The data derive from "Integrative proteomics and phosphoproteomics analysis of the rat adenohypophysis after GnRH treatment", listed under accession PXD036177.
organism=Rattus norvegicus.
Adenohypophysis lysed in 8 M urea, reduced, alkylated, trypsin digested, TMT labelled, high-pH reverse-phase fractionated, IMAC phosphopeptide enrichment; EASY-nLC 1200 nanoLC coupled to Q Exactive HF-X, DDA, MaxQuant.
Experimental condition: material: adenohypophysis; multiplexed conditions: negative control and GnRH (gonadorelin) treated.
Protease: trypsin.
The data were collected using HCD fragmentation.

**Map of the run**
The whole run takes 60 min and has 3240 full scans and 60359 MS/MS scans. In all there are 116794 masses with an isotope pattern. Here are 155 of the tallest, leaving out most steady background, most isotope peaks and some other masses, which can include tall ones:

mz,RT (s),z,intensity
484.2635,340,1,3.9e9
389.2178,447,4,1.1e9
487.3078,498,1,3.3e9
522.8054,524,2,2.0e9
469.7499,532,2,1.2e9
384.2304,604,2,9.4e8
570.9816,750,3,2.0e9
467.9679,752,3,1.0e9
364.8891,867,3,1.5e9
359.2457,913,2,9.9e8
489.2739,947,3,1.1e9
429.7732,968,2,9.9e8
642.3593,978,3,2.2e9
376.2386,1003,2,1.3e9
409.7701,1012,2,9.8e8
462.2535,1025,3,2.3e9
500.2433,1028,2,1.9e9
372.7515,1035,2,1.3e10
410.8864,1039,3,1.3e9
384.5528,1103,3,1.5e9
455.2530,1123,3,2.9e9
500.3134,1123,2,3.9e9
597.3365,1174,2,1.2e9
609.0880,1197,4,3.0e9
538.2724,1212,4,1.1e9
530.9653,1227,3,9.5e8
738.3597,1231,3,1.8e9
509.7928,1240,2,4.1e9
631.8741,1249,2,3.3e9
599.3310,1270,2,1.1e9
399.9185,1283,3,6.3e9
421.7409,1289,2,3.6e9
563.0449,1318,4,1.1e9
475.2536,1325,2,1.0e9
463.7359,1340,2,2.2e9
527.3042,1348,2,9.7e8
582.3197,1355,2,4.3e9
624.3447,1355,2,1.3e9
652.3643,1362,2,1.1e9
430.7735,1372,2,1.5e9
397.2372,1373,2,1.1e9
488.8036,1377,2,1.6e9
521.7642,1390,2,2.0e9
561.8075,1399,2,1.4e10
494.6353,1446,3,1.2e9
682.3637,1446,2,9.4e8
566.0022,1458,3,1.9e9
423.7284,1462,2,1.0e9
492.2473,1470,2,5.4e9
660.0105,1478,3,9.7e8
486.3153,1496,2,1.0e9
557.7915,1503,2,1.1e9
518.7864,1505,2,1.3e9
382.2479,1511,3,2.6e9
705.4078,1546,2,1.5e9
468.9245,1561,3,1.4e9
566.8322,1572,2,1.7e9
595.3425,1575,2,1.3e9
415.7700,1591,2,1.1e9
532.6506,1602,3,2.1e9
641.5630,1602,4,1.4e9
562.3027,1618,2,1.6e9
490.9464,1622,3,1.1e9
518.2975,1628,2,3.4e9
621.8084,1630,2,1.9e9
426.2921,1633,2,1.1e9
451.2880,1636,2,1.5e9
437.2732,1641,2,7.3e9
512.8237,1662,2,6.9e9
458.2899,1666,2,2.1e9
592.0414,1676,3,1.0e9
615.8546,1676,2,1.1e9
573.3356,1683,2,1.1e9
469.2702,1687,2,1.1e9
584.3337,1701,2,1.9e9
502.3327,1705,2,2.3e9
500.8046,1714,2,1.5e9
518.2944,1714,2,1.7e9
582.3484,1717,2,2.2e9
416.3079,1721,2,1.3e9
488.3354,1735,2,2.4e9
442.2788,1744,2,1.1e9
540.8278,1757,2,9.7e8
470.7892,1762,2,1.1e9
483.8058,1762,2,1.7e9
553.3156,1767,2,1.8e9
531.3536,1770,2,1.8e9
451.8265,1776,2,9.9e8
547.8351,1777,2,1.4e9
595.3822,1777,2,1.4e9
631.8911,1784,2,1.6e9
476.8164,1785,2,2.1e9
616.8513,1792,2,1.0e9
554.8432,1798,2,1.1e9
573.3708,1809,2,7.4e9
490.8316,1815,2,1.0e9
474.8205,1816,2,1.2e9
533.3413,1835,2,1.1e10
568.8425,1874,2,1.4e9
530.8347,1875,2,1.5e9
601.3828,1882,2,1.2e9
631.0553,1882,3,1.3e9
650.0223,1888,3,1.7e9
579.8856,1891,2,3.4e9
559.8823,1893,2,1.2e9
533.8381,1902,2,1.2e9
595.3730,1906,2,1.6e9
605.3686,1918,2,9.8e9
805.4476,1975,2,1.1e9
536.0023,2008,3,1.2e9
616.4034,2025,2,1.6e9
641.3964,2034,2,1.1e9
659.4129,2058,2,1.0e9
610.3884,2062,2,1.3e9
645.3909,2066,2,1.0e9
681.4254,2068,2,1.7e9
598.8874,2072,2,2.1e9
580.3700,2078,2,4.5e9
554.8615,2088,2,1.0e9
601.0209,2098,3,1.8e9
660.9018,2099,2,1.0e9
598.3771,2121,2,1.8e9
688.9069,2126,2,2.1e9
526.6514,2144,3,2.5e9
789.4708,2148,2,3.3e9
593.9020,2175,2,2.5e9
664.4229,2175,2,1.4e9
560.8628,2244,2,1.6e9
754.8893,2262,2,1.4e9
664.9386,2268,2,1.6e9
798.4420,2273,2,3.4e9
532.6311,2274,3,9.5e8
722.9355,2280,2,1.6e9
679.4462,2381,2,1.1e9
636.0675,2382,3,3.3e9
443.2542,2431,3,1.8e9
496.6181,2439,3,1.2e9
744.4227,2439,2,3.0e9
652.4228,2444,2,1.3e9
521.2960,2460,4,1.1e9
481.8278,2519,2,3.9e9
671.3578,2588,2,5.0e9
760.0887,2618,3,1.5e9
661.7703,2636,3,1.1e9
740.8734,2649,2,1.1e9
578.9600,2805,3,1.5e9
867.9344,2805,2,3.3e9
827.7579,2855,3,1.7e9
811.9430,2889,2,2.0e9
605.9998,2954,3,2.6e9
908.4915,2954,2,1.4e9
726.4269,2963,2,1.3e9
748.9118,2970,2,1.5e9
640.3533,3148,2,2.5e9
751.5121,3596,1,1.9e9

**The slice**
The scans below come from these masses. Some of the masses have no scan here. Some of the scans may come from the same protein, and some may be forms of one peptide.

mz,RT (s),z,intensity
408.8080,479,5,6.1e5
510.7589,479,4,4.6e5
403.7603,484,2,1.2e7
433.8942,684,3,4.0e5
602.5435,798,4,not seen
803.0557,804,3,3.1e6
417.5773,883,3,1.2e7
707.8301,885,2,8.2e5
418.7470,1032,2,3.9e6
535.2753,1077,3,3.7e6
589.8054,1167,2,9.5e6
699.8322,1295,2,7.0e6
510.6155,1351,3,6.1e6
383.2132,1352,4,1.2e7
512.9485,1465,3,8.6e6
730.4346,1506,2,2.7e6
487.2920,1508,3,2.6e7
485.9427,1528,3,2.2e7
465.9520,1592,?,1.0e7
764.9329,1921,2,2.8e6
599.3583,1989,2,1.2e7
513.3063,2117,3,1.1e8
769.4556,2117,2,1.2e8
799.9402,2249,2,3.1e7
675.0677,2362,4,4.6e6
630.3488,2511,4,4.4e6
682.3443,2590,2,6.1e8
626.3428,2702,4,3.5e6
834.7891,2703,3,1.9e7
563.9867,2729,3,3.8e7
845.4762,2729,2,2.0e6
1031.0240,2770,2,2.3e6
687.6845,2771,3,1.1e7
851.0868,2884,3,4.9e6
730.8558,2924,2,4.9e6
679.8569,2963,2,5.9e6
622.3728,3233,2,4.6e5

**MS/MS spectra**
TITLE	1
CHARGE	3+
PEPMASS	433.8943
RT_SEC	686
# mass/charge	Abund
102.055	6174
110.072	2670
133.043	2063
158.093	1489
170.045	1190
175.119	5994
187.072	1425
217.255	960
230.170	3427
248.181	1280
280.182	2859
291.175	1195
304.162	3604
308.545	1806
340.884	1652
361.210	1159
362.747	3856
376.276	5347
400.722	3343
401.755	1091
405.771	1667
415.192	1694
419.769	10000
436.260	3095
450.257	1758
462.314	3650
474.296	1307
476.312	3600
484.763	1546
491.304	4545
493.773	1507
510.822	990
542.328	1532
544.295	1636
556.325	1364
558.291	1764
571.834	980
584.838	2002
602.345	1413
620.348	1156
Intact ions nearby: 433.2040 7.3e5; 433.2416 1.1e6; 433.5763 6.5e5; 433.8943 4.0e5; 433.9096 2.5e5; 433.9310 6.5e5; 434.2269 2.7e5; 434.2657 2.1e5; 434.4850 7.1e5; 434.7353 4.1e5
What it could be: {"(+229.16)-MIQQEHER": "secure"}
Fragment ions:
m/z 102.06: immonium E
m/z 110.07: immonium H
m/z 158.09: y1-NH3
m/z 175.12: y1
m/z 230.17: cleaved tag
m/z 304.16: y2
m/z 361.21: b1
m/z 474.30: b2

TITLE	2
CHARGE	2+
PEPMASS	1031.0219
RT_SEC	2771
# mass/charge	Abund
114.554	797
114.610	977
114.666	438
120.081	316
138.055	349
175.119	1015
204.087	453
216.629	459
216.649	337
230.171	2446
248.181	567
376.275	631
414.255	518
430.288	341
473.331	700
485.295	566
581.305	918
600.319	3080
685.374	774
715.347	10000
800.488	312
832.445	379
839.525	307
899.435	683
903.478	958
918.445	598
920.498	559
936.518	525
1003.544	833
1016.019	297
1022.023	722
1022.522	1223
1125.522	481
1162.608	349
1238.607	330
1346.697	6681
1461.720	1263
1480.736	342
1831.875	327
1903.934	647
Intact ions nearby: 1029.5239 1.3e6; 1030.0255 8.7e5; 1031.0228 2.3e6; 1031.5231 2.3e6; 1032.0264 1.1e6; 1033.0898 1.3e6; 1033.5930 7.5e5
What it could be: {"(+229.16)-PSADDPSPELLEFTSAR": "secure"}
Fragment ions:
m/z 120.08: immonium F
m/z 175.12: y1
m/z 230.17: cleaved tag
m/z 414.26: b2
m/z 485.30: b3
m/z 581.31: y5
m/z 600.32: b4
m/z 715.35: b5
m/z 899.44: b7
m/z 936.52: y8
m/z 1022.02: precursor-H2O^2
m/z 1022.52: precursor-H2O^2 isotope
m/z 1125.52: b9
m/z 1162.61: y10
m/z 1238.61: b10
m/z 1346.70: y12
m/z 1461.72: y13
m/z 1480.74: b12

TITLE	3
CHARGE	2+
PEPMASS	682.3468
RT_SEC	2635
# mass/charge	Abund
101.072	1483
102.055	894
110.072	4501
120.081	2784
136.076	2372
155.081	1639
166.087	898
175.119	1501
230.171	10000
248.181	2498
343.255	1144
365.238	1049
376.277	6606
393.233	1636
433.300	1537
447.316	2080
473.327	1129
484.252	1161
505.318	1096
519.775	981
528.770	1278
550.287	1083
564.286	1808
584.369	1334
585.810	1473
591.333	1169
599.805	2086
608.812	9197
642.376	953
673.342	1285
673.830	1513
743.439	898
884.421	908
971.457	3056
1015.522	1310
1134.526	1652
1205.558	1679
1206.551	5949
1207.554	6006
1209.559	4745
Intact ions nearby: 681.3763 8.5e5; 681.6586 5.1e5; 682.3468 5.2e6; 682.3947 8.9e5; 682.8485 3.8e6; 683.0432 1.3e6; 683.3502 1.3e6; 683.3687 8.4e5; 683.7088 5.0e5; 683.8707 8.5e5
What it could be: {"(+229.16)-YSREYSSSR": "favoured"}
Fragment ions:
m/z 102.06: immonium E
m/z 136.08: immonium Y
m/z 175.12: y1
m/z 230.17: cleaved tag
m/z 365.24: a1
m/z 393.23: b1
m/z 673.34: precursor-H2O^2
m/z 673.83: precursor-NH3^2
m/z 884.42: y7
m/z 971.46: y8

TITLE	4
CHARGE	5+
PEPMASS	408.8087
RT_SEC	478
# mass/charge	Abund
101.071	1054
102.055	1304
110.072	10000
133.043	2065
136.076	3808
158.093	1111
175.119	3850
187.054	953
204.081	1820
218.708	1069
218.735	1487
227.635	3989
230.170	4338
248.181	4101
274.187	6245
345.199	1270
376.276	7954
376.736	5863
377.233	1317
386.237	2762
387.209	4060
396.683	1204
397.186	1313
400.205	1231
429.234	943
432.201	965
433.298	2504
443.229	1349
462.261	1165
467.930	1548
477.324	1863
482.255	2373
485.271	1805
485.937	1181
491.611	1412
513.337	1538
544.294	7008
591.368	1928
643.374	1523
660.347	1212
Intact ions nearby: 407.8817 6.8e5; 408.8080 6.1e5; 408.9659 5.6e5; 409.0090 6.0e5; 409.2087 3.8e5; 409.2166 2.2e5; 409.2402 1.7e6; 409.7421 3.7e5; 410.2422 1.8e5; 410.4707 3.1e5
What it could be: {"(+229.16)-DHYM(+15.99)AAHAEQQHK(+229.16)": "secure"}
Fragment ions:
m/z 101.07: immonium Q
m/z 102.06: immonium E
m/z 110.07: immonium H
m/z 136.08: immonium Y
m/z 230.17: cleaved tag
m/z 345.20: b1
m/z 376.28: y1
m/z 396.68: b4^2
m/z 432.20: b5^2
m/z 482.26: b2
m/z 485.27: y6^2
m/z 513.34: y2

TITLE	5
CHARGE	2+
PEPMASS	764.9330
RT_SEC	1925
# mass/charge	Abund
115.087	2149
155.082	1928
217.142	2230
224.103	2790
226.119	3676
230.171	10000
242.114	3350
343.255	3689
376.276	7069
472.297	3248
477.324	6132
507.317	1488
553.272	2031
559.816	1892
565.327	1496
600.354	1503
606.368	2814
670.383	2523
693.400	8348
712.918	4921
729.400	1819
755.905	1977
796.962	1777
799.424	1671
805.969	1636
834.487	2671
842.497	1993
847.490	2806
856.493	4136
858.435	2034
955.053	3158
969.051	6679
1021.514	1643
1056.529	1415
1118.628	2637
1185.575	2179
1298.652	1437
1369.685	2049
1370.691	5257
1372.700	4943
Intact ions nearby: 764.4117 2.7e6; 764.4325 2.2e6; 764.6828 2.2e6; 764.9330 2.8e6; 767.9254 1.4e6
What it could be: unknown
Seems to contain ions of: (+229.16)-LEQEEYMK(+229.16)/2 at m/z 764.41, with y1 376.28, b2 472.30, y2 507.32, b3 600.35, y3 670.38, b4 729.40, y4 799.42, b5 858.44, y6 1056.53

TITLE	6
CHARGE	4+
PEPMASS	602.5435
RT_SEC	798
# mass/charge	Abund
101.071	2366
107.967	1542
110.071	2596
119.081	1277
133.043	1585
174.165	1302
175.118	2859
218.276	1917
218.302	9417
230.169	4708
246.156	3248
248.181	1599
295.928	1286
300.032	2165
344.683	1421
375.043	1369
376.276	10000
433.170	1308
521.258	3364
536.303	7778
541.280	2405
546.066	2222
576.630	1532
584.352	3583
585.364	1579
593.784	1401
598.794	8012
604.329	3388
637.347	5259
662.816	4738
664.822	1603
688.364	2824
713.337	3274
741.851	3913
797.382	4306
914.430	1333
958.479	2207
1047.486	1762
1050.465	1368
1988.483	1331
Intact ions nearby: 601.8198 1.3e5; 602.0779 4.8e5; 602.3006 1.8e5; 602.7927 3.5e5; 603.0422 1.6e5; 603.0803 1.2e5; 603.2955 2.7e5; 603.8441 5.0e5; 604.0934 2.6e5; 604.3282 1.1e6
What it could be: {"(+229.16)-K(+229.16)C(+57.02)SC(+57.02)SDQTGQC(+57.02)TC(+57.02)K(+229.16)": "secure"}
Fragment ions:
m/z 101.07: immonium Q
m/z 133.04: immonium C(cam)
m/z 230.17: cleaved tag
m/z 376.28: y1
m/z 536.30: y2
m/z 541.28: b5^2
m/z 598.79: b6^2
m/z 637.35: y3
m/z 662.82: b7^2
m/z 713.34: b8^2
m/z 741.85: b9^2
m/z 797.38: y4

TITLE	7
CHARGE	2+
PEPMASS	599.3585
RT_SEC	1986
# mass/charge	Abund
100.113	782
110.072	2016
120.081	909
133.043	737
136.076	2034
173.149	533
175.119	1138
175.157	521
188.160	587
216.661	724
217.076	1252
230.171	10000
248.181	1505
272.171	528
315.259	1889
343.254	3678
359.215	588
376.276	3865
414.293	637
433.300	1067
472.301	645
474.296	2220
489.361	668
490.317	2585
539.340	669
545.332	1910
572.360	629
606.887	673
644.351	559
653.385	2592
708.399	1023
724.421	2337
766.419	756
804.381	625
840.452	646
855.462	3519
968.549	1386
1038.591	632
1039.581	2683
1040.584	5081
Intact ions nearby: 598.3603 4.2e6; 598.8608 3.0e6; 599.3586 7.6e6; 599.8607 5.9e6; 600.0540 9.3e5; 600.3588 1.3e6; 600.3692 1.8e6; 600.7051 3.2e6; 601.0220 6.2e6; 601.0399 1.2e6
What it could be: {"(+229.16)-LMAYGGK(+229.16)": "secure"}
Fragment ions:
m/z 136.08: immonium Y
m/z 230.17: cleaved tag
m/z 315.26: a1
m/z 343.25: b1
m/z 376.28: y1
m/z 433.30: y2
m/z 474.30: b2
m/z 490.32: y3
m/z 545.33: b3
m/z 653.39: y4
m/z 708.40: b4
m/z 724.42: y5
m/z 855.46: y6

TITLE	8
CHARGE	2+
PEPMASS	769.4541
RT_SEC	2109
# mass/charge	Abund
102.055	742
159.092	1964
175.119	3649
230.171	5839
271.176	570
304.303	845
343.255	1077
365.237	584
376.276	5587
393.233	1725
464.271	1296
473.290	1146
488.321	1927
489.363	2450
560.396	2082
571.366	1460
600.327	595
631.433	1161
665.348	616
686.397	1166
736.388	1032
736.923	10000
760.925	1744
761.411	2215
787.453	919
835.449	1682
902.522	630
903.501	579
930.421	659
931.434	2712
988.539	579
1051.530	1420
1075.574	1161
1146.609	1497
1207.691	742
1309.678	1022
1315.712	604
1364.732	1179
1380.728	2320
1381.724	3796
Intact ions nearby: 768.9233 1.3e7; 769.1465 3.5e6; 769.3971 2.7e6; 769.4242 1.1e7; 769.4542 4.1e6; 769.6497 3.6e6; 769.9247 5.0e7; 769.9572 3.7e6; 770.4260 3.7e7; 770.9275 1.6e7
What it could be: {"(+229.16)-TAAYVNAIEK(+229.16)": "probable"}
Fragment ions:
m/z 102.06: immonium E
m/z 230.17: cleaved tag
m/z 376.28: y1
m/z 393.23: y5-H2O^2
m/z 473.29: b3
m/z 760.93: precursor-NH3^2
m/z 1207.69: y9
Another precursor seems to contribute: (+229.16)-YASNAVSESLIR/2 at m/z 769.92, with y1 175.12, b2 464.27, y4 488.32, b4 665.35, b5 736.39, b6 835.45, y9 988.54, b8 1051.53, y10 1075.57, y11 1146.61, b11 1364.73

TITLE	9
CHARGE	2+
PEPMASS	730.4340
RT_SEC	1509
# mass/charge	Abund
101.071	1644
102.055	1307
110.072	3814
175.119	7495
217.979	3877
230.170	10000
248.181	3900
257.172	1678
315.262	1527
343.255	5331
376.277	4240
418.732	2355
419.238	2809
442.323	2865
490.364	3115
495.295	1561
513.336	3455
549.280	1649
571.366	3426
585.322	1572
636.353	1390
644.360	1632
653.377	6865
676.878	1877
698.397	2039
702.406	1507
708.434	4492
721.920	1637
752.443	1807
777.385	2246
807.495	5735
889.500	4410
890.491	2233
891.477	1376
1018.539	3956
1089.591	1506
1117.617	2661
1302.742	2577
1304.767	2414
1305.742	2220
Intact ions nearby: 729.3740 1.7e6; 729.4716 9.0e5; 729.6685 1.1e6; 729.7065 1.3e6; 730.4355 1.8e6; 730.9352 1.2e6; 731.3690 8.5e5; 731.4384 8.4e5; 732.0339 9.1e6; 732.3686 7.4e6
What it could be: {"(+229.16)-LVEHVPGQPVR": "secure"}
Fragment ions:
m/z 101.07: immonium Q
m/z 102.06: immonium E
m/z 110.07: immonium H
m/z 175.12: y1
m/z 230.17: cleaved tag
m/z 315.26: a1
m/z 343.26: b1
m/z 442.32: b2
m/z 571.37: b3
m/z 636.35: y6-NH3
m/z 653.38: y6
m/z 721.92: precursor-NH3^2
m/z 752.44: y7
m/z 807.50: b5
m/z 889.50: y8
m/z 1018.54: y9
m/z 1117.62: y10

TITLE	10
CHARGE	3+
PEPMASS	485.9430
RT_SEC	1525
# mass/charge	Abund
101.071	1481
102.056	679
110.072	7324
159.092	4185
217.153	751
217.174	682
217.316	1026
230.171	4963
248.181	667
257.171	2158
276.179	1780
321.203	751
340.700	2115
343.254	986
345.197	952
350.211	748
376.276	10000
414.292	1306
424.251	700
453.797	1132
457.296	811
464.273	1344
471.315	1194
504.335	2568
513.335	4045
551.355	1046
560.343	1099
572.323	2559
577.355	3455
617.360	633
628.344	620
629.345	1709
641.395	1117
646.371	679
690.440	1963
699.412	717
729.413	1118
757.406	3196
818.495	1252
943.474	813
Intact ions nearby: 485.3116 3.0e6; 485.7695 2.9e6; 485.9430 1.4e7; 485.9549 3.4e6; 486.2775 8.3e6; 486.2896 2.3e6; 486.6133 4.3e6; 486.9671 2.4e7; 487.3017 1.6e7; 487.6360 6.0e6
What it could be: {"(+229.16)-INDGQWHK(+229.16)": "secure"}
Fragment ions:
m/z 101.07: immonium Q
m/z 110.07: immonium H
m/z 159.09: immonium W
m/z 230.17: cleaved tag
m/z 257.17: y2^2
m/z 343.25: b1
m/z 350.21: y3^2
m/z 376.28: y1
m/z 457.30: b2
m/z 513.34: y2
m/z 572.32: b3
m/z 629.35: b4
m/z 699.41: y3
m/z 729.41: a5
m/z 757.41: b5
m/z 943.47: b6

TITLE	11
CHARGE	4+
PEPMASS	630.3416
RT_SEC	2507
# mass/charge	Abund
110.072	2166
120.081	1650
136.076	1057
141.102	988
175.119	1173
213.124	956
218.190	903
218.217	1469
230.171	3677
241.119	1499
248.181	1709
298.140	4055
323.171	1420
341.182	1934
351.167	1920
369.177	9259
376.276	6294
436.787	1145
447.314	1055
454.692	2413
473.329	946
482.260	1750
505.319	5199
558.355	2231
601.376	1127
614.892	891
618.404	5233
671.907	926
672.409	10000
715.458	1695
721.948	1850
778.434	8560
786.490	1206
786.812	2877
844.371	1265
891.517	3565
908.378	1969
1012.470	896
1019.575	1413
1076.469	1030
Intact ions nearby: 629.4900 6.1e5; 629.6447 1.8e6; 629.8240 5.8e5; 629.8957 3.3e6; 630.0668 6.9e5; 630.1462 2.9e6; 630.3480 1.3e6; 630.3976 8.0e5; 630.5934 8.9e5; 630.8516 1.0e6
What it could be: {"(+229.16)-K(+229.16)GFIGPGIDVPAPDM(+15.99)STGER": "probable"}
Fragment ions:
m/z 120.08: immonium F
m/z 175.12: y1
m/z 230.17: cleaved tag
m/z 454.69: y8^2
m/z 482.26: internal PGIDV
m/z 558.36: b7^2
m/z 614.89: b8^2
m/z 672.41: b9^2
m/z 721.95: b10^2
m/z 908.38: y8
m/z 1012.47: y10-CH4SO
m/z 1076.47: y10

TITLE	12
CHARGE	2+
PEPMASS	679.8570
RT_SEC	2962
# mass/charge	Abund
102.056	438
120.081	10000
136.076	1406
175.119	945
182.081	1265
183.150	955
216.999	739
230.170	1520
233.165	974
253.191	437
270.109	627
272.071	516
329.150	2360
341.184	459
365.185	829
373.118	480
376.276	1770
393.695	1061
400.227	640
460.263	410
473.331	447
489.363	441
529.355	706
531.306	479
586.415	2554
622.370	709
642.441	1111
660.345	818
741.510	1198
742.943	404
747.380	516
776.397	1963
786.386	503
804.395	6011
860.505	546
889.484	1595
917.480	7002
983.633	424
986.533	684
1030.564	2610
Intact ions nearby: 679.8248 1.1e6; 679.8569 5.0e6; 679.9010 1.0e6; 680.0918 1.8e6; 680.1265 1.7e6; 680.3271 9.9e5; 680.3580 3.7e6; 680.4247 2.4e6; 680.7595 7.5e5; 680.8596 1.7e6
What it could be: {"(+229.16)-TEAESGLLFY": "secure"}
Fragment ions:
m/z 102.06: immonium E
m/z 120.08: immonium F
m/z 136.08: immonium Y
m/z 182.08: y1
m/z 230.17: cleaved tag
m/z 329.15: y2
m/z 460.26: b2
m/z 660.35: b4
m/z 747.38: b5
m/z 776.40: a6
m/z 786.39: b6-H2O
m/z 804.40: b6
m/z 889.48: a7
m/z 917.48: b7
m/z 1030.56: b8

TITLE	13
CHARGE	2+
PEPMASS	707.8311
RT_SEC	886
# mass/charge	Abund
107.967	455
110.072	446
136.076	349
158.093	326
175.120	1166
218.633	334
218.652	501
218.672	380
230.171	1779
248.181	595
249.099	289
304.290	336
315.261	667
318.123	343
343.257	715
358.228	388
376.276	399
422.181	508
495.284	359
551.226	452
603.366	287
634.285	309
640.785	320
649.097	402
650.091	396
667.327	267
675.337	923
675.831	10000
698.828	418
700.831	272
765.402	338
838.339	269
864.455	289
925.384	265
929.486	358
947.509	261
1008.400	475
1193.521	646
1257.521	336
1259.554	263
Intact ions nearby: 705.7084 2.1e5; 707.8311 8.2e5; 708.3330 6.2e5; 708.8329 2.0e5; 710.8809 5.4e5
What it could be: {"(+229.16)-LM(+15.99)SSAEESC(+57.02)R": "secure"}
Fragment ions:
m/z 158.09: y1-NH3
m/z 175.12: y1
m/z 230.17: cleaved tag
m/z 315.26: a1
m/z 318.12: y2-NH3
m/z 343.26: b1
m/z 422.18: y3
m/z 551.23: y4
m/z 675.83: precursor-CH4SO^2
m/z 698.83: precursor-H2O^2
m/z 838.34: y7
m/z 929.49: b7-CH4SO

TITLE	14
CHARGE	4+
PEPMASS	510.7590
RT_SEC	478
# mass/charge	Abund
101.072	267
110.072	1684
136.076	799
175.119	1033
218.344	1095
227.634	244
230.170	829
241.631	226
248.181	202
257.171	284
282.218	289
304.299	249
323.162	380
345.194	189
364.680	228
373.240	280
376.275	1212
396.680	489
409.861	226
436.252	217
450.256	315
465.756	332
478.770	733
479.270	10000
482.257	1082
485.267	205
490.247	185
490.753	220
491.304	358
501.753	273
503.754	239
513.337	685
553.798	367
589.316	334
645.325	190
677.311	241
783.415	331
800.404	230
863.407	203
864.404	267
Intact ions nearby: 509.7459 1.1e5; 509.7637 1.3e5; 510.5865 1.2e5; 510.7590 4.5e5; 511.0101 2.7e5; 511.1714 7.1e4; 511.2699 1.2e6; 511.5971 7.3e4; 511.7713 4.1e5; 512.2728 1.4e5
Same neutral mass as scan 4, in a different charge state and at about the same time. The peaks in common include that scan's b1, b2, b4^2, y1, y2 and y6^2.
What it could be: {"(+229.16)-DHYM(+15.99)AAHAEQQHK(+229.16)": "secure"}
Fragment ions:
m/z 101.07: immonium Q
m/z 110.07: immonium H
m/z 136.08: immonium Y
m/z 230.17: cleaved tag
m/z 241.63: b2^2
m/z 257.17: y2^2
m/z 323.16: b3^2
m/z 345.19: b1
m/z 376.28: y1
m/z 396.68: b4^2
m/z 482.26: b2
m/z 485.27: y6^2
m/z 513.34: y2
m/z 553.80: y7^2
m/z 589.32: y8^2
m/z 645.33: b3
m/z 863.41: b5

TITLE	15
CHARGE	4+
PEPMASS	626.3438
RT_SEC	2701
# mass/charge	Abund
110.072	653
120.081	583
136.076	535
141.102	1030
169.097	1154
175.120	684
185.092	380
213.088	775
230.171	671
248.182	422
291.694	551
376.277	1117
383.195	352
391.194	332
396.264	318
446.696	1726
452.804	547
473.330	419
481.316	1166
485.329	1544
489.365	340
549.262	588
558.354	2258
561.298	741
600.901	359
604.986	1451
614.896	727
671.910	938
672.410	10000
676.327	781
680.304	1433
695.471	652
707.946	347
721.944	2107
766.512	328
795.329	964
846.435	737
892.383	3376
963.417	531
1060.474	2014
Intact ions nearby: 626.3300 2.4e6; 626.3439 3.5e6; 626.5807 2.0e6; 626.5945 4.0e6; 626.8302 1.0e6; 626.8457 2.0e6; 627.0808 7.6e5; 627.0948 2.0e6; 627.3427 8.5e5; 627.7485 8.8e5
Relative to scan 11, this peptide measures about 15.99 Da lighter. Shared peaks include that scan's b7^2, b8^2, b9^2, b10^2 and y1. Moved by the same mass, divided by the ion's charge: that scan's y8 to 892.38, y8^2 to 446.70, y10 to 1060.47.
What it could be: {"(+229.16)-K(+229.16)GFIGPGIDVPAPDMSTGER": "secure"}
Fragment ions:
m/z 120.08: immonium F
m/z 141.10: internal PA-CO
m/z 169.10: internal PA
m/z 175.12: y1
m/z 185.09: internal PD-CO
m/z 213.09: internal PD
m/z 230.17: cleaved tag
m/z 383.20: internal PGID
m/z 396.26: b3^2
m/z 446.70: y8^2
m/z 452.80: b4^2
m/z 481.32: b5^2
m/z 549.26: y5
m/z 558.35: b7^2
m/z 614.90: b8^2
m/z 672.41: b9^2
m/z 680.30: y6
m/z 721.94: b10^2
m/z 795.33: y7
m/z 892.38: y8
m/z 963.42: y9
m/z 1060.47: y10

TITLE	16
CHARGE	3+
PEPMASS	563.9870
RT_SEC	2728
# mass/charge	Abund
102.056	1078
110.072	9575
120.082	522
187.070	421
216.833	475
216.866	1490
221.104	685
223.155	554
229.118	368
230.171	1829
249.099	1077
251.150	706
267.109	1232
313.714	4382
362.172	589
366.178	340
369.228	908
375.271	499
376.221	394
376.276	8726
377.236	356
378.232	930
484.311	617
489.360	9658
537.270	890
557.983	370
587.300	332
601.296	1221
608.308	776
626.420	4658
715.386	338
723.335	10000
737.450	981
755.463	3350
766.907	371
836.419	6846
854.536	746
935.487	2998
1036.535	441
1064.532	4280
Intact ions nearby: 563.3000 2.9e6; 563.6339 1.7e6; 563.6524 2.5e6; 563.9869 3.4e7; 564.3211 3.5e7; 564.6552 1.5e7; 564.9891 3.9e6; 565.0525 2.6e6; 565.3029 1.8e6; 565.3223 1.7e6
What it could be: {"(+229.16)-FC(+57.02)ADLVEHLK(+229.16)": "secure"}
Fragment ions:
m/z 102.06: immonium E
m/z 110.07: immonium H
m/z 120.08: immonium F
m/z 187.07: internal AD
m/z 223.16: internal HL-CO
m/z 229.12: internal DL
m/z 230.17: cleaved tag
m/z 249.10: internal EH-H2O
m/z 251.15: internal HL
m/z 267.11: internal EH
m/z 313.71: y3^2
m/z 366.18: internal VEH
m/z 369.23: y4-H2O^2
m/z 376.28: y1
m/z 377.24: b1
m/z 378.23: y4^2
m/z 484.31: y6^2
m/z 489.36: y2
m/z 537.27: b2
m/z 557.98: precursor-H2O^3
m/z 601.30: b8^2
m/z 608.31: b3
m/z 626.42: y3
m/z 723.34: b4
m/z 737.45: y4-H2O
m/z 755.46: y4
m/z 836.42: b5
m/z 854.54: y5
m/z 935.49: b6
m/z 1036.54: a7
m/z 1064.53: b7

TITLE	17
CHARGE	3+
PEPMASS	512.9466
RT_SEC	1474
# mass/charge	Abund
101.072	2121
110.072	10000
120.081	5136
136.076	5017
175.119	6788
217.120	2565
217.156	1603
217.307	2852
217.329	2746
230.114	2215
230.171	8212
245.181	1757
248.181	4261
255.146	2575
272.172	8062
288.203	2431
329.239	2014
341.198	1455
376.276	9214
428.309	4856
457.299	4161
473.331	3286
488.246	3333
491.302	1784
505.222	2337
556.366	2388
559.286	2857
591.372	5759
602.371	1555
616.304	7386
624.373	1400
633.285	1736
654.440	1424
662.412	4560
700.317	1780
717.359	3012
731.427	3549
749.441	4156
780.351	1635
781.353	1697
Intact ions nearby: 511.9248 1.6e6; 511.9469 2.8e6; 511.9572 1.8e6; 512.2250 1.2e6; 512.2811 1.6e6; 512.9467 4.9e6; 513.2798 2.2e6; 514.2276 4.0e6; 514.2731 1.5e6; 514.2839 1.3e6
What it could be: {"(+229.16)-VVYASATGASEPR": "secure"}
Fragment ions:
m/z 136.08: immonium Y
m/z 175.12: y1
m/z 230.11: internal ASA
m/z 230.17: cleaved tag
m/z 255.15: y2-NH3
m/z 272.17: y2
m/z 329.24: b1
m/z 428.31: b2
m/z 488.25: y4
m/z 559.29: y5
m/z 591.37: b3
m/z 616.30: y6
m/z 662.41: b4
m/z 717.36: y7
m/z 731.43: b5-H2O
m/z 749.44: b5

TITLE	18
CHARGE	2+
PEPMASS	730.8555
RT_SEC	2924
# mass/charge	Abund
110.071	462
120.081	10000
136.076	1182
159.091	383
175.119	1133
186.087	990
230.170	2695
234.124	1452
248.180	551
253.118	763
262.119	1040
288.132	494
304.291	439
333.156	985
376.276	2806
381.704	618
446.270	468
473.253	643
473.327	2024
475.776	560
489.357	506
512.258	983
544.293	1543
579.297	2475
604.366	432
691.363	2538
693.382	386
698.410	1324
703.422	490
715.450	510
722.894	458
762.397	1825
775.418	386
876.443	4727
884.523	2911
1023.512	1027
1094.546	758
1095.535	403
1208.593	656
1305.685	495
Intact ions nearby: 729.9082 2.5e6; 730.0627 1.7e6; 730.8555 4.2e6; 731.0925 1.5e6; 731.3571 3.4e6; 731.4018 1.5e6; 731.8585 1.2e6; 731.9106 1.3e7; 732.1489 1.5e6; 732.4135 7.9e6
What it could be: {"(+229.16)-QDAFANFANFS": "secure"}
Fragment ions:
m/z 120.08: immonium F
m/z 186.09: internal AN
m/z 230.17: cleaved tag
m/z 234.12: internal NF-CO
m/z 253.12: y2
m/z 262.12: internal NF
m/z 333.16: internal FAN
m/z 473.25: b2
m/z 544.29: b3
m/z 691.36: b4
m/z 762.40: b5
m/z 876.44: b6
m/z 1023.51: b7
m/z 1094.55: b8
m/z 1208.59: b9

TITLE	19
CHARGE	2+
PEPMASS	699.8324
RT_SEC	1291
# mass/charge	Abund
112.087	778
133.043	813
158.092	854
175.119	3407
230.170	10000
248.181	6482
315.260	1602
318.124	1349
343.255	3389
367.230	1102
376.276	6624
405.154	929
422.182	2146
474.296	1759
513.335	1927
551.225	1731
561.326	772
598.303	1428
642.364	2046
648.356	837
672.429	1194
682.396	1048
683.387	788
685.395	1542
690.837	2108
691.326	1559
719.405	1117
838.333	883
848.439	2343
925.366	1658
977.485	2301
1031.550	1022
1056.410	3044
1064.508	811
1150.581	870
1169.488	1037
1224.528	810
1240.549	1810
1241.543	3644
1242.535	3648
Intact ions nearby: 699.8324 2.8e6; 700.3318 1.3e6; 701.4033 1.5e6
Relative to scan 13, this peptide measures about 16.00 Da lighter. Shared peaks include scan 13's b1, y1, y3, y4 and y7.
What it could be: {"(+229.16)-LMSSAEESC(+57.02)R": "secure"}
Fragment ions:
m/z 112.09: immonium R-NH3
m/z 133.04: immonium C(cam)
m/z 158.09: y1-NH3
m/z 175.12: y1
m/z 230.17: cleaved tag
m/z 315.26: a1
m/z 318.12: y2-NH3
m/z 343.26: b1
m/z 405.15: y3-NH3
m/z 422.18: y3
m/z 474.30: b2
m/z 551.23: y4
m/z 561.33: b3
m/z 648.36: b4
m/z 691.33: precursor-NH3^2
m/z 719.41: b5
m/z 838.33: y7
m/z 848.44: b6
m/z 925.37: y8
m/z 977.49: b7
m/z 1056.41: y9
m/z 1064.51: b8

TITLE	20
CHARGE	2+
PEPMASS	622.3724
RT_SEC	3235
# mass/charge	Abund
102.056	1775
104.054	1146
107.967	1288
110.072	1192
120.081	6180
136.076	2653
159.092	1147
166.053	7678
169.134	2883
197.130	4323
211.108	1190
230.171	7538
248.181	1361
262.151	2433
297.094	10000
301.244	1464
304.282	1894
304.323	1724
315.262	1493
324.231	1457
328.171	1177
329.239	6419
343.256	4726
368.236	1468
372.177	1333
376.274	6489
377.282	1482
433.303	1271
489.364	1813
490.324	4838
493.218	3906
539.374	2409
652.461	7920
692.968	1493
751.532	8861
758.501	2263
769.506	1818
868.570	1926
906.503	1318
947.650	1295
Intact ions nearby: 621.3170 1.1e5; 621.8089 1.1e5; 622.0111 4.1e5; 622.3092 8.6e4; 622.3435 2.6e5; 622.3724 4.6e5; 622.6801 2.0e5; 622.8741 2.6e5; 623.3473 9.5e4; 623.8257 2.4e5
What it could be: {"(+229.16)-VPIIVPVMM(+15.99)": "probable"}
Fragment ions:
m/z 102.06: y1-CH4SO
m/z 104.05: immonium M
m/z 166.05: y1
m/z 169.13: internal VP-CO
m/z 197.13: internal VP
m/z 230.17: cleaved tag
m/z 297.09: y2
m/z 301.24: a1
m/z 324.23: internal PII
m/z 328.17: internal PVM
m/z 329.24: b1
m/z 493.22: y4
m/z 539.37: b3
m/z 652.46: b4
m/z 751.53: b5
m/z 947.65: b7

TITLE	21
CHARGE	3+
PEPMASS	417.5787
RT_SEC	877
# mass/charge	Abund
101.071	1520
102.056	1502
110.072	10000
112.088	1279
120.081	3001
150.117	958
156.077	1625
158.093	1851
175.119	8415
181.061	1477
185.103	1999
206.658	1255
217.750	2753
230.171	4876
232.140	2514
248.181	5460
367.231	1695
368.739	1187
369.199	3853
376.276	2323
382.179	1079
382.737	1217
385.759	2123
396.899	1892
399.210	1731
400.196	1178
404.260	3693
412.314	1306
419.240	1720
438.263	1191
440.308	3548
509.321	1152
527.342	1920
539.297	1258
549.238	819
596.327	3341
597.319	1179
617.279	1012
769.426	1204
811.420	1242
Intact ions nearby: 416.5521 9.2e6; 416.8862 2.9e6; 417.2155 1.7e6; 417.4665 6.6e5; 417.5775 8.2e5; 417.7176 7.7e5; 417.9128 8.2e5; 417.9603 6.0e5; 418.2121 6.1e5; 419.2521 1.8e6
What it could be: {"(+229.16)-PISQGGIHGR": "secure"}
Fragment ions:
m/z 101.07: immonium Q
m/z 110.07: immonium H
m/z 112.09: immonium R-NH3
m/z 158.09: y1-NH3
m/z 175.12: y1
m/z 185.10: y3^2
m/z 230.17: cleaved tag
m/z 232.14: y2
m/z 369.20: y3
m/z 412.31: a2
m/z 440.31: b2
m/z 509.32: b3-H2O
m/z 527.34: b3
m/z 539.30: y5
m/z 596.33: y6
m/z 811.42: y8

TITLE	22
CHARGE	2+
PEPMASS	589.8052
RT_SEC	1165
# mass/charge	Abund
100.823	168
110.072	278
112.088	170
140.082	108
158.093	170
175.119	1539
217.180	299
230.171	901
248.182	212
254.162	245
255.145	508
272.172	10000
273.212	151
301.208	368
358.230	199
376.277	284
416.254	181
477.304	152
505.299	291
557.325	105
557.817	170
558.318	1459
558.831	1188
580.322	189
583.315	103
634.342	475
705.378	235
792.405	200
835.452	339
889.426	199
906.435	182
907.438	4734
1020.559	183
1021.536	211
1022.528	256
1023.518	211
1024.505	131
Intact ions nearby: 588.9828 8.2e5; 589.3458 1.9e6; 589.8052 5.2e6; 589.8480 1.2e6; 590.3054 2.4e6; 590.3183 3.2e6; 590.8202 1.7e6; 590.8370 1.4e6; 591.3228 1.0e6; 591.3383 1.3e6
What it could be: {"(+229.16)-AGFEASDPR": "secure"}
Fragment ions:
m/z 112.09: immonium R-NH3
m/z 158.09: y1-NH3
m/z 175.12: y1
m/z 230.17: cleaved tag
m/z 254.16: y2-H2O
m/z 255.15: y2-NH3
m/z 272.17: y2
m/z 273.21: a1
m/z 301.21: b1
m/z 358.23: b2
m/z 477.30: a3
m/z 505.30: b3
m/z 634.34: b4
m/z 705.38: b5
m/z 792.41: b6
m/z 889.43: b7-H2O
m/z 907.44: b7

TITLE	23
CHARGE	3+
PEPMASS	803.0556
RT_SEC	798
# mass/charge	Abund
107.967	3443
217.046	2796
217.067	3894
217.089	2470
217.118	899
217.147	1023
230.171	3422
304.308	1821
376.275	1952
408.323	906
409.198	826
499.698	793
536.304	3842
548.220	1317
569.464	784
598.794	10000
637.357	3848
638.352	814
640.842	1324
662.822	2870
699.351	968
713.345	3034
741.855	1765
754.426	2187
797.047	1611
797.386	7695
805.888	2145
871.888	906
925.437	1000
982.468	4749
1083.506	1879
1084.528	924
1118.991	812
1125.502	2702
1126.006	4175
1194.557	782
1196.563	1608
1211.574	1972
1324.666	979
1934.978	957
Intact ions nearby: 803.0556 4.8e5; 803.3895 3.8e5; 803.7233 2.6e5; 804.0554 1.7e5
The same neutral mass as scan 6, at another charge and at about the same time. Shared peaks include that scan's b6^2, b7^2, b8^2, b9^2, y1, y2, y3 and y4.
What it could be: {"(+229.16)-K(+229.16)C(+57.02)SC(+57.02)SDQTGQC(+57.02)TC(+57.02)K(+229.16)": "secure"}
Fragment ions:
m/z 230.17: cleaved tag
m/z 376.28: y1
m/z 536.30: y2
m/z 598.79: b6^2
m/z 637.36: y3
m/z 662.82: b7^2
m/z 713.35: b8^2
m/z 741.86: b9^2
m/z 797.05: precursor-H2O^3
m/z 797.39: y4
m/z 805.89: b10^2
m/z 925.44: y5
m/z 982.47: y6
m/z 1083.51: y7
m/z 1194.56: y8-NH3
m/z 1196.56: b6
m/z 1211.57: y8

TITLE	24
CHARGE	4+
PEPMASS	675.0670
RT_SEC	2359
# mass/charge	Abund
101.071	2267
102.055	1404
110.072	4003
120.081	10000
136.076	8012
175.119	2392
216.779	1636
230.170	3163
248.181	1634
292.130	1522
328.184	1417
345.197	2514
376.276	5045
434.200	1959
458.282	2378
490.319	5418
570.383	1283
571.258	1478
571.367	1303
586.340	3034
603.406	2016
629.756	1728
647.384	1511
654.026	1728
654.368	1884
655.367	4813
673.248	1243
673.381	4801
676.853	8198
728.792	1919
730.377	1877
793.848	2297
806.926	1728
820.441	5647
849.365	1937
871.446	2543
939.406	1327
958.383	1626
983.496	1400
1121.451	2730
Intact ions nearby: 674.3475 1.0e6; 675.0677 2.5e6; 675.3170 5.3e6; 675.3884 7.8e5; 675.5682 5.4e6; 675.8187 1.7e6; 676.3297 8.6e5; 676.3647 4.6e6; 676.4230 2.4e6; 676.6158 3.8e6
What it could be: {"(+229.16)-DLQSFYQLQSHYEEEHSGDR": "secure"}
Fragment ions:
m/z 101.07: immonium Q
m/z 102.06: immonium E
m/z 110.07: immonium H
m/z 120.08: immonium F
m/z 136.08: immonium Y
m/z 175.12: y1
m/z 230.17: cleaved tag
m/z 292.13: internal YQ
m/z 345.20: b1
m/z 434.20: y4
m/z 458.28: b2
m/z 571.26: y5
m/z 586.34: b3
m/z 629.76: y10^2
m/z 655.37: b4-H2O
m/z 728.79: y12-NH3^2
m/z 793.85: y13^2
m/z 820.44: b5
m/z 849.37: y14-NH3^2
m/z 939.41: y15^2
m/z 958.38: y8
m/z 983.50: b6
m/z 1121.45: y9

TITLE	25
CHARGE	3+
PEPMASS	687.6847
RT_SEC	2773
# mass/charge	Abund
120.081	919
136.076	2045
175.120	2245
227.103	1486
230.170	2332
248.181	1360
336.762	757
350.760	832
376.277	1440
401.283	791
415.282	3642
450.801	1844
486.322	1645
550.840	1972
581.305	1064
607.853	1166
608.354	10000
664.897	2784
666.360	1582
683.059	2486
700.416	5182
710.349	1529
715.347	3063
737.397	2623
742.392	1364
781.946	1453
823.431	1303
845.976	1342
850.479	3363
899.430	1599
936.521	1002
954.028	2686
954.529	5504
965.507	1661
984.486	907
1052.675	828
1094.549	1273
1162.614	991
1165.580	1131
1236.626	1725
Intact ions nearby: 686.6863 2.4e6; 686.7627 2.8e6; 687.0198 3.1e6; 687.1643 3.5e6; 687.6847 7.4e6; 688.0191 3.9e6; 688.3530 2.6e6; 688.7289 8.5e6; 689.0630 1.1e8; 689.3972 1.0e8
Same neutral mass as scan 2, at another charge and at about the same time. Recurring here: scan 2's b5, b7, y1, y5, y8 and y10.
What it could be: {"(+229.16)-PSADDPSPELLEFTSAR": "probable"}
Fragment ions:
m/z 120.08: immonium F
m/z 175.12: y1
m/z 230.17: cleaved tag
m/z 581.31: y5
m/z 710.35: y6
m/z 715.35: b5
m/z 823.43: y7
m/z 899.43: b7
m/z 936.52: y8
m/z 1162.61: y10

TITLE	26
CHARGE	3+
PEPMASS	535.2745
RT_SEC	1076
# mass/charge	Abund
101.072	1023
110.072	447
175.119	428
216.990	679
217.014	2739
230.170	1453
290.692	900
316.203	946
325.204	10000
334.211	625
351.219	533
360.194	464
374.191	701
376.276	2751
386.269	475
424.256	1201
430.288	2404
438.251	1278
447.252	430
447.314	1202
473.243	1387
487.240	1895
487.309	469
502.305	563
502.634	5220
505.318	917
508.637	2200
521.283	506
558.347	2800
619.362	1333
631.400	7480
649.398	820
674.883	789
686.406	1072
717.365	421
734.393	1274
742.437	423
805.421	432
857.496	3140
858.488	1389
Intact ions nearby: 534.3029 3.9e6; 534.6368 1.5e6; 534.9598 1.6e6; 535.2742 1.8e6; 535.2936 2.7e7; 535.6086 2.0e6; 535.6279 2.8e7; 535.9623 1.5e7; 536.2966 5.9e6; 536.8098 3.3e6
What it could be: {"(+229.16)-HGEQDSSLAFQR": "probable"}
Fragment ions:
m/z 101.07: immonium Q
m/z 110.07: immonium H
m/z 175.12: y1
m/z 230.17: cleaved tag
m/z 424.26: b2
m/z 521.28: y4

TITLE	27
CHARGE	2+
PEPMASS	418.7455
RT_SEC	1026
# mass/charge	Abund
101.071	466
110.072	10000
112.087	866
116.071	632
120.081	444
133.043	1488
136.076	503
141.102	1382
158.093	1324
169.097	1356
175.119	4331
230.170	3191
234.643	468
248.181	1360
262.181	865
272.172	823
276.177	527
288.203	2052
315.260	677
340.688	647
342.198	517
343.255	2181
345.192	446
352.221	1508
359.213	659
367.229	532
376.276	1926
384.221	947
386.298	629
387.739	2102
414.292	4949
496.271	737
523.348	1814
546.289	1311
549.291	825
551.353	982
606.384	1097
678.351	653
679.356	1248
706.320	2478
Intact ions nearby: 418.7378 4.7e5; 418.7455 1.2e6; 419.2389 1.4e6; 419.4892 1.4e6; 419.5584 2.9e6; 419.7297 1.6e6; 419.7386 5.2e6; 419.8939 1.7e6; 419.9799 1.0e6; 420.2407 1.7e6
What it could be: none found

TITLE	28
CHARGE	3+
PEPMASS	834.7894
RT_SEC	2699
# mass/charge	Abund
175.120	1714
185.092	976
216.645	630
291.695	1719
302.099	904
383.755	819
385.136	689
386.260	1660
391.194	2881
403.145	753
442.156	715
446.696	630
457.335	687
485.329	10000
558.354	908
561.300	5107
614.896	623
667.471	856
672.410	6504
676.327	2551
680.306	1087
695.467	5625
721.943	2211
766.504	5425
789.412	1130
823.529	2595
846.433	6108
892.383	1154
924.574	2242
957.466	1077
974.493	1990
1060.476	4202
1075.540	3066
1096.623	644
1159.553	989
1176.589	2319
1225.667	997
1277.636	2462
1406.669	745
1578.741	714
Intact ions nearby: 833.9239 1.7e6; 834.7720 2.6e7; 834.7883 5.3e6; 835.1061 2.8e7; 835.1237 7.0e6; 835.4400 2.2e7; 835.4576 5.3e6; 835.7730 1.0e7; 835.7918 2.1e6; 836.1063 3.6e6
The same neutral mass as scan 15, at another charge and at about the same time. Shared peaks include that scan's b8^2, b9^2, b10^2, y1, y6, y8, y8^2 and y10.
What it could be: {"(+229.16)-K(+229.16)GFIGPGIDVPAPDMSTGER": "probable"}
Fragment ions:
m/z 175.12: y1
m/z 446.70: y8^2
m/z 558.35: b7^2
m/z 614.90: b8^2
m/z 672.41: b9^2
m/z 680.31: y6
m/z 721.94: b10^2
m/z 892.38: y8
m/z 1060.48: y10
m/z 1159.55: y11

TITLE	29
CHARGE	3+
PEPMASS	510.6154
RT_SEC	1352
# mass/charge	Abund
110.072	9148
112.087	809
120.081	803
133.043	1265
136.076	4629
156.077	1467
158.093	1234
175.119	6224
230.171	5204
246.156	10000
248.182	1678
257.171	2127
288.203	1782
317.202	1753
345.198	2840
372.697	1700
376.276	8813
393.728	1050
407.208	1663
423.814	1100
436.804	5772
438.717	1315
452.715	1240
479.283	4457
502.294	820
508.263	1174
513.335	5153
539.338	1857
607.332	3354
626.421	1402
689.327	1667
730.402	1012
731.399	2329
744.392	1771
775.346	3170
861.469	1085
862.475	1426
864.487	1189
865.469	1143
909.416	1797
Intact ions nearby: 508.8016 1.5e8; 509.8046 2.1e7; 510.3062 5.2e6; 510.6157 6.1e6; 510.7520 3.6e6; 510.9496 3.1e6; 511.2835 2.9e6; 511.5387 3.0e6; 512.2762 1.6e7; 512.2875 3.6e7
What it could be: {"(+229.16)-DYVHC(+57.02)LHK(+229.16)": "secure"}
Fragment ions:
m/z 110.07: immonium H
m/z 133.04: immonium C(cam)
m/z 136.08: immonium Y
m/z 230.17: cleaved tag
m/z 257.17: y2^2
m/z 317.20: a1
m/z 345.20: b1
m/z 372.70: b4^2
m/z 376.28: y1
m/z 393.73: y4^2
m/z 452.72: b5^2
m/z 508.26: b2
m/z 513.34: y2
m/z 607.33: b3
m/z 626.42: y3
m/z 744.39: b4

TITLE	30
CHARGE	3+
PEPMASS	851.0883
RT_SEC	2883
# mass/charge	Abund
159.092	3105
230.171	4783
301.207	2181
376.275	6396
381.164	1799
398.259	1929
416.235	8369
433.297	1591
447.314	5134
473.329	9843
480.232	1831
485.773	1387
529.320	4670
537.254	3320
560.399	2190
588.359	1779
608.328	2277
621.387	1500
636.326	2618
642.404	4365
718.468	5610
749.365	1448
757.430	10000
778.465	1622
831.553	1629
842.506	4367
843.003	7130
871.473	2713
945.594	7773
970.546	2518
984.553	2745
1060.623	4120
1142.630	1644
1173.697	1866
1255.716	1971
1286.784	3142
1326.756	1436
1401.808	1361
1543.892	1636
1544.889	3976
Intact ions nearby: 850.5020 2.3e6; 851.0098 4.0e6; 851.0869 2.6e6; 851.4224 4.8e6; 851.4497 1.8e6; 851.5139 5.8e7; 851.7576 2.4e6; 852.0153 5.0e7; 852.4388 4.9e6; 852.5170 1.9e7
What it could be: {"(+229.16)-C(+47.98)VGVGESDGSIWNPDGIDPK(+229.16)": "uncertain"}
Fragment ions:
m/z 159.09: immonium W
m/z 230.17: cleaved tag
m/z 376.28: y1
m/z 381.16: b1
m/z 473.33: y2
m/z 480.23: b2
m/z 485.77: y7^2
m/z 537.25: b3
m/z 588.36: y3
m/z 608.33: a4
m/z 636.33: b4
m/z 970.55: y7

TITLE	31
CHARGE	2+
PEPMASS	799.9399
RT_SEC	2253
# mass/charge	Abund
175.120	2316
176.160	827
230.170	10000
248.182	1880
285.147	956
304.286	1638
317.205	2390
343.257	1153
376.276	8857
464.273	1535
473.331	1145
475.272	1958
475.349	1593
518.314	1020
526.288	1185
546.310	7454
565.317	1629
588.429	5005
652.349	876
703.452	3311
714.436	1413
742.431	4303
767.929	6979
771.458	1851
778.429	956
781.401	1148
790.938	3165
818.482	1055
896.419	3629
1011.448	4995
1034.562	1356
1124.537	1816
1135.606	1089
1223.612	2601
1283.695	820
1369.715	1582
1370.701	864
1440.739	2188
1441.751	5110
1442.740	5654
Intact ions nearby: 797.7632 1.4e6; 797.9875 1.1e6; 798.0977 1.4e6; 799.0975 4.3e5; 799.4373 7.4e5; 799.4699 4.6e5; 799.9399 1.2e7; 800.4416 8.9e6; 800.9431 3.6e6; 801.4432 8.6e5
What it could be: {"(+229.16)-SFTSEDDLVK(+229.16)": "secure"}
Fragment ions:
m/z 230.17: cleaved tag
m/z 317.21: b1
m/z 376.28: y1
m/z 464.27: b2
m/z 475.35: y2
m/z 565.32: b3
m/z 588.43: y3
m/z 652.35: b4
m/z 703.45: y4
m/z 781.40: b5
m/z 790.94: precursor-H2O^2
m/z 818.48: y5
m/z 896.42: b6
m/z 1011.45: b7
m/z 1034.56: y7
m/z 1124.54: b8
m/z 1135.61: y8
m/z 1223.61: b9

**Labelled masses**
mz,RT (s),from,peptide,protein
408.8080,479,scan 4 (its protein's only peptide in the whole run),(+229.16)-DHYM(+15.99)AAHAEQQHK(+229.16),Ccnt2 (rests on one peptide)
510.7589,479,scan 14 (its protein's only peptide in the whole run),(+229.16)-DHYM(+15.99)AAHAEQQHK(+229.16),Ccnt2 (rests on one peptide)
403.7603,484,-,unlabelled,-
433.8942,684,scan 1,(+229.16)-MIQQEHER,Clasrp
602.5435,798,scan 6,(+229.16)-K(+229.16)C(+57.02)SC(+57.02)SDQTGQC(+57.02)TC(+57.02)K(+229.16),Lama2
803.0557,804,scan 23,(+229.16)-K(+229.16)C(+57.02)SC(+57.02)SDQTGQC(+57.02)TC(+57.02)K(+229.16),Lama2
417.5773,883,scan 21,(+229.16)-PISQGGIHGR,Glud1
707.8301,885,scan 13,(+229.16)-LM(+15.99)SSAEESC(+57.02)R,Ints1
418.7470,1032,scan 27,unlabelled,-
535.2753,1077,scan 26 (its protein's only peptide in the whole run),(+229.16)-HGEQDSSLAFQR,Sergef (rests on one peptide)
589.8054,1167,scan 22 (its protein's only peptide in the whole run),(+229.16)-AGFEASDPR,Taf10 (rests on one peptide)
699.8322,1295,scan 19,(+229.16)-LMSSAEESC(+57.02)R,Ints1
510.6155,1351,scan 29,(+229.16)-DYVHC(+57.02)LHK(+229.16),Ints1
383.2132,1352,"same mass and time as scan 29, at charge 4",(+229.16)-DYVHC(+57.02)LHK(+229.16),Ints1
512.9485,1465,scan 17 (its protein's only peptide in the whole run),(+229.16)-VVYASATGASEPR,Sbno1 (rests on one peptide)
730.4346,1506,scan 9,(+229.16)-LVEHVPGQPVR,Lama2
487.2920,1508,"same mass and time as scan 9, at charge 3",(+229.16)-LVEHVPGQPVR,Lama2
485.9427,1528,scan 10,(+229.16)-INDGQWHK(+229.16),Lama2
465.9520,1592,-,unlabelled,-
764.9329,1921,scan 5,unlabelled,-
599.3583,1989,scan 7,(+229.16)-LMAYGGK(+229.16),Lama2
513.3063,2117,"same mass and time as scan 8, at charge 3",(+229.16)-TAAYVNAIEK(+229.16),Glud1
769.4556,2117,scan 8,(+229.16)-TAAYVNAIEK(+229.16),Glud1
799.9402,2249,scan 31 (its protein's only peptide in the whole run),(+229.16)-SFTSEDDLVK(+229.16),Ap3b1 (rests on one peptide)
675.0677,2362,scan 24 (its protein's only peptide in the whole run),(+229.16)-DLQSFYQLQSHYEEEHSGDR,Rbsn (rests on one peptide)
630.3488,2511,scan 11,(+229.16)-K(+229.16)GFIGPGIDVPAPDM(+15.99)STGER,Glud1
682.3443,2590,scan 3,(+229.16)-YSREYSSSR (uncertain),"Clasrp, if the peptide is right"
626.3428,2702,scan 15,(+229.16)-K(+229.16)GFIGPGIDVPAPDMSTGER,Glud1
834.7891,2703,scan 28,(+229.16)-K(+229.16)GFIGPGIDVPAPDMSTGER,Glud1
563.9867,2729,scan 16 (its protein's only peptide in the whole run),(+229.16)-FC(+57.02)ADLVEHLK(+229.16),Prtfdc1 (rests on one peptide)
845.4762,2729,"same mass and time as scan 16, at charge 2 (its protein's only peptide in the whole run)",(+229.16)-FC(+57.02)ADLVEHLK(+229.16),Prtfdc1 (rests on one peptide)
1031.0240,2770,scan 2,(+229.16)-PSADDPSPELLEFTSAR,Lama2
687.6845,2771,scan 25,(+229.16)-PSADDPSPELLEFTSAR,Lama2
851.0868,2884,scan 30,(+229.16)-C(+47.98)VGVGESDGSIWNPDGIDPK(+229.16) (only a guess),"Glud1, if the peptide is right"
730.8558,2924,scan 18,(+229.16)-QDAFANFANFS,Clint1
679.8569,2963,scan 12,(+229.16)-TEAESGLLFY,Lama2
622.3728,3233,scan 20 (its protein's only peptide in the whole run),(+229.16)-VPIIVPVMM(+15.99),Ap3b1 (rests on one peptide)

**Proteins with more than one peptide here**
- Scans 2, 6, 7, 9, 10, 12, 23 and 25: 6 peptides of Laminin subunit alpha 2 (Lama2, A0A8I5ZPP7). These scans cover residues 156-166, 310-326, 1211-1224, 1333-1339, 2876-2885 and 2923-2930 of its 3203 residues.
- Scans 8, 11, 15, 21 and 28: 3 peptides of Glutamate dehydrogenase 1, mitochondrial (Glud1, P10860). These scans cover residues 212-231, 259-268 and 536-545 of its 558 residues. Scan 30 may belong here too.
- Scans 13, 19 and 29: 2 peptides of Integrator complex subunit 1 (Ints1, F1M8D7). These scans cover residues 636-643 and 2122-2131 of its 2221 residues.
- Scans 20 and 31: 2 peptides of AP-3 complex subunit beta (Ap3b1, A0ABK0LIE5). These scans cover residues 144-152 and 522-531 of its 1099 residues.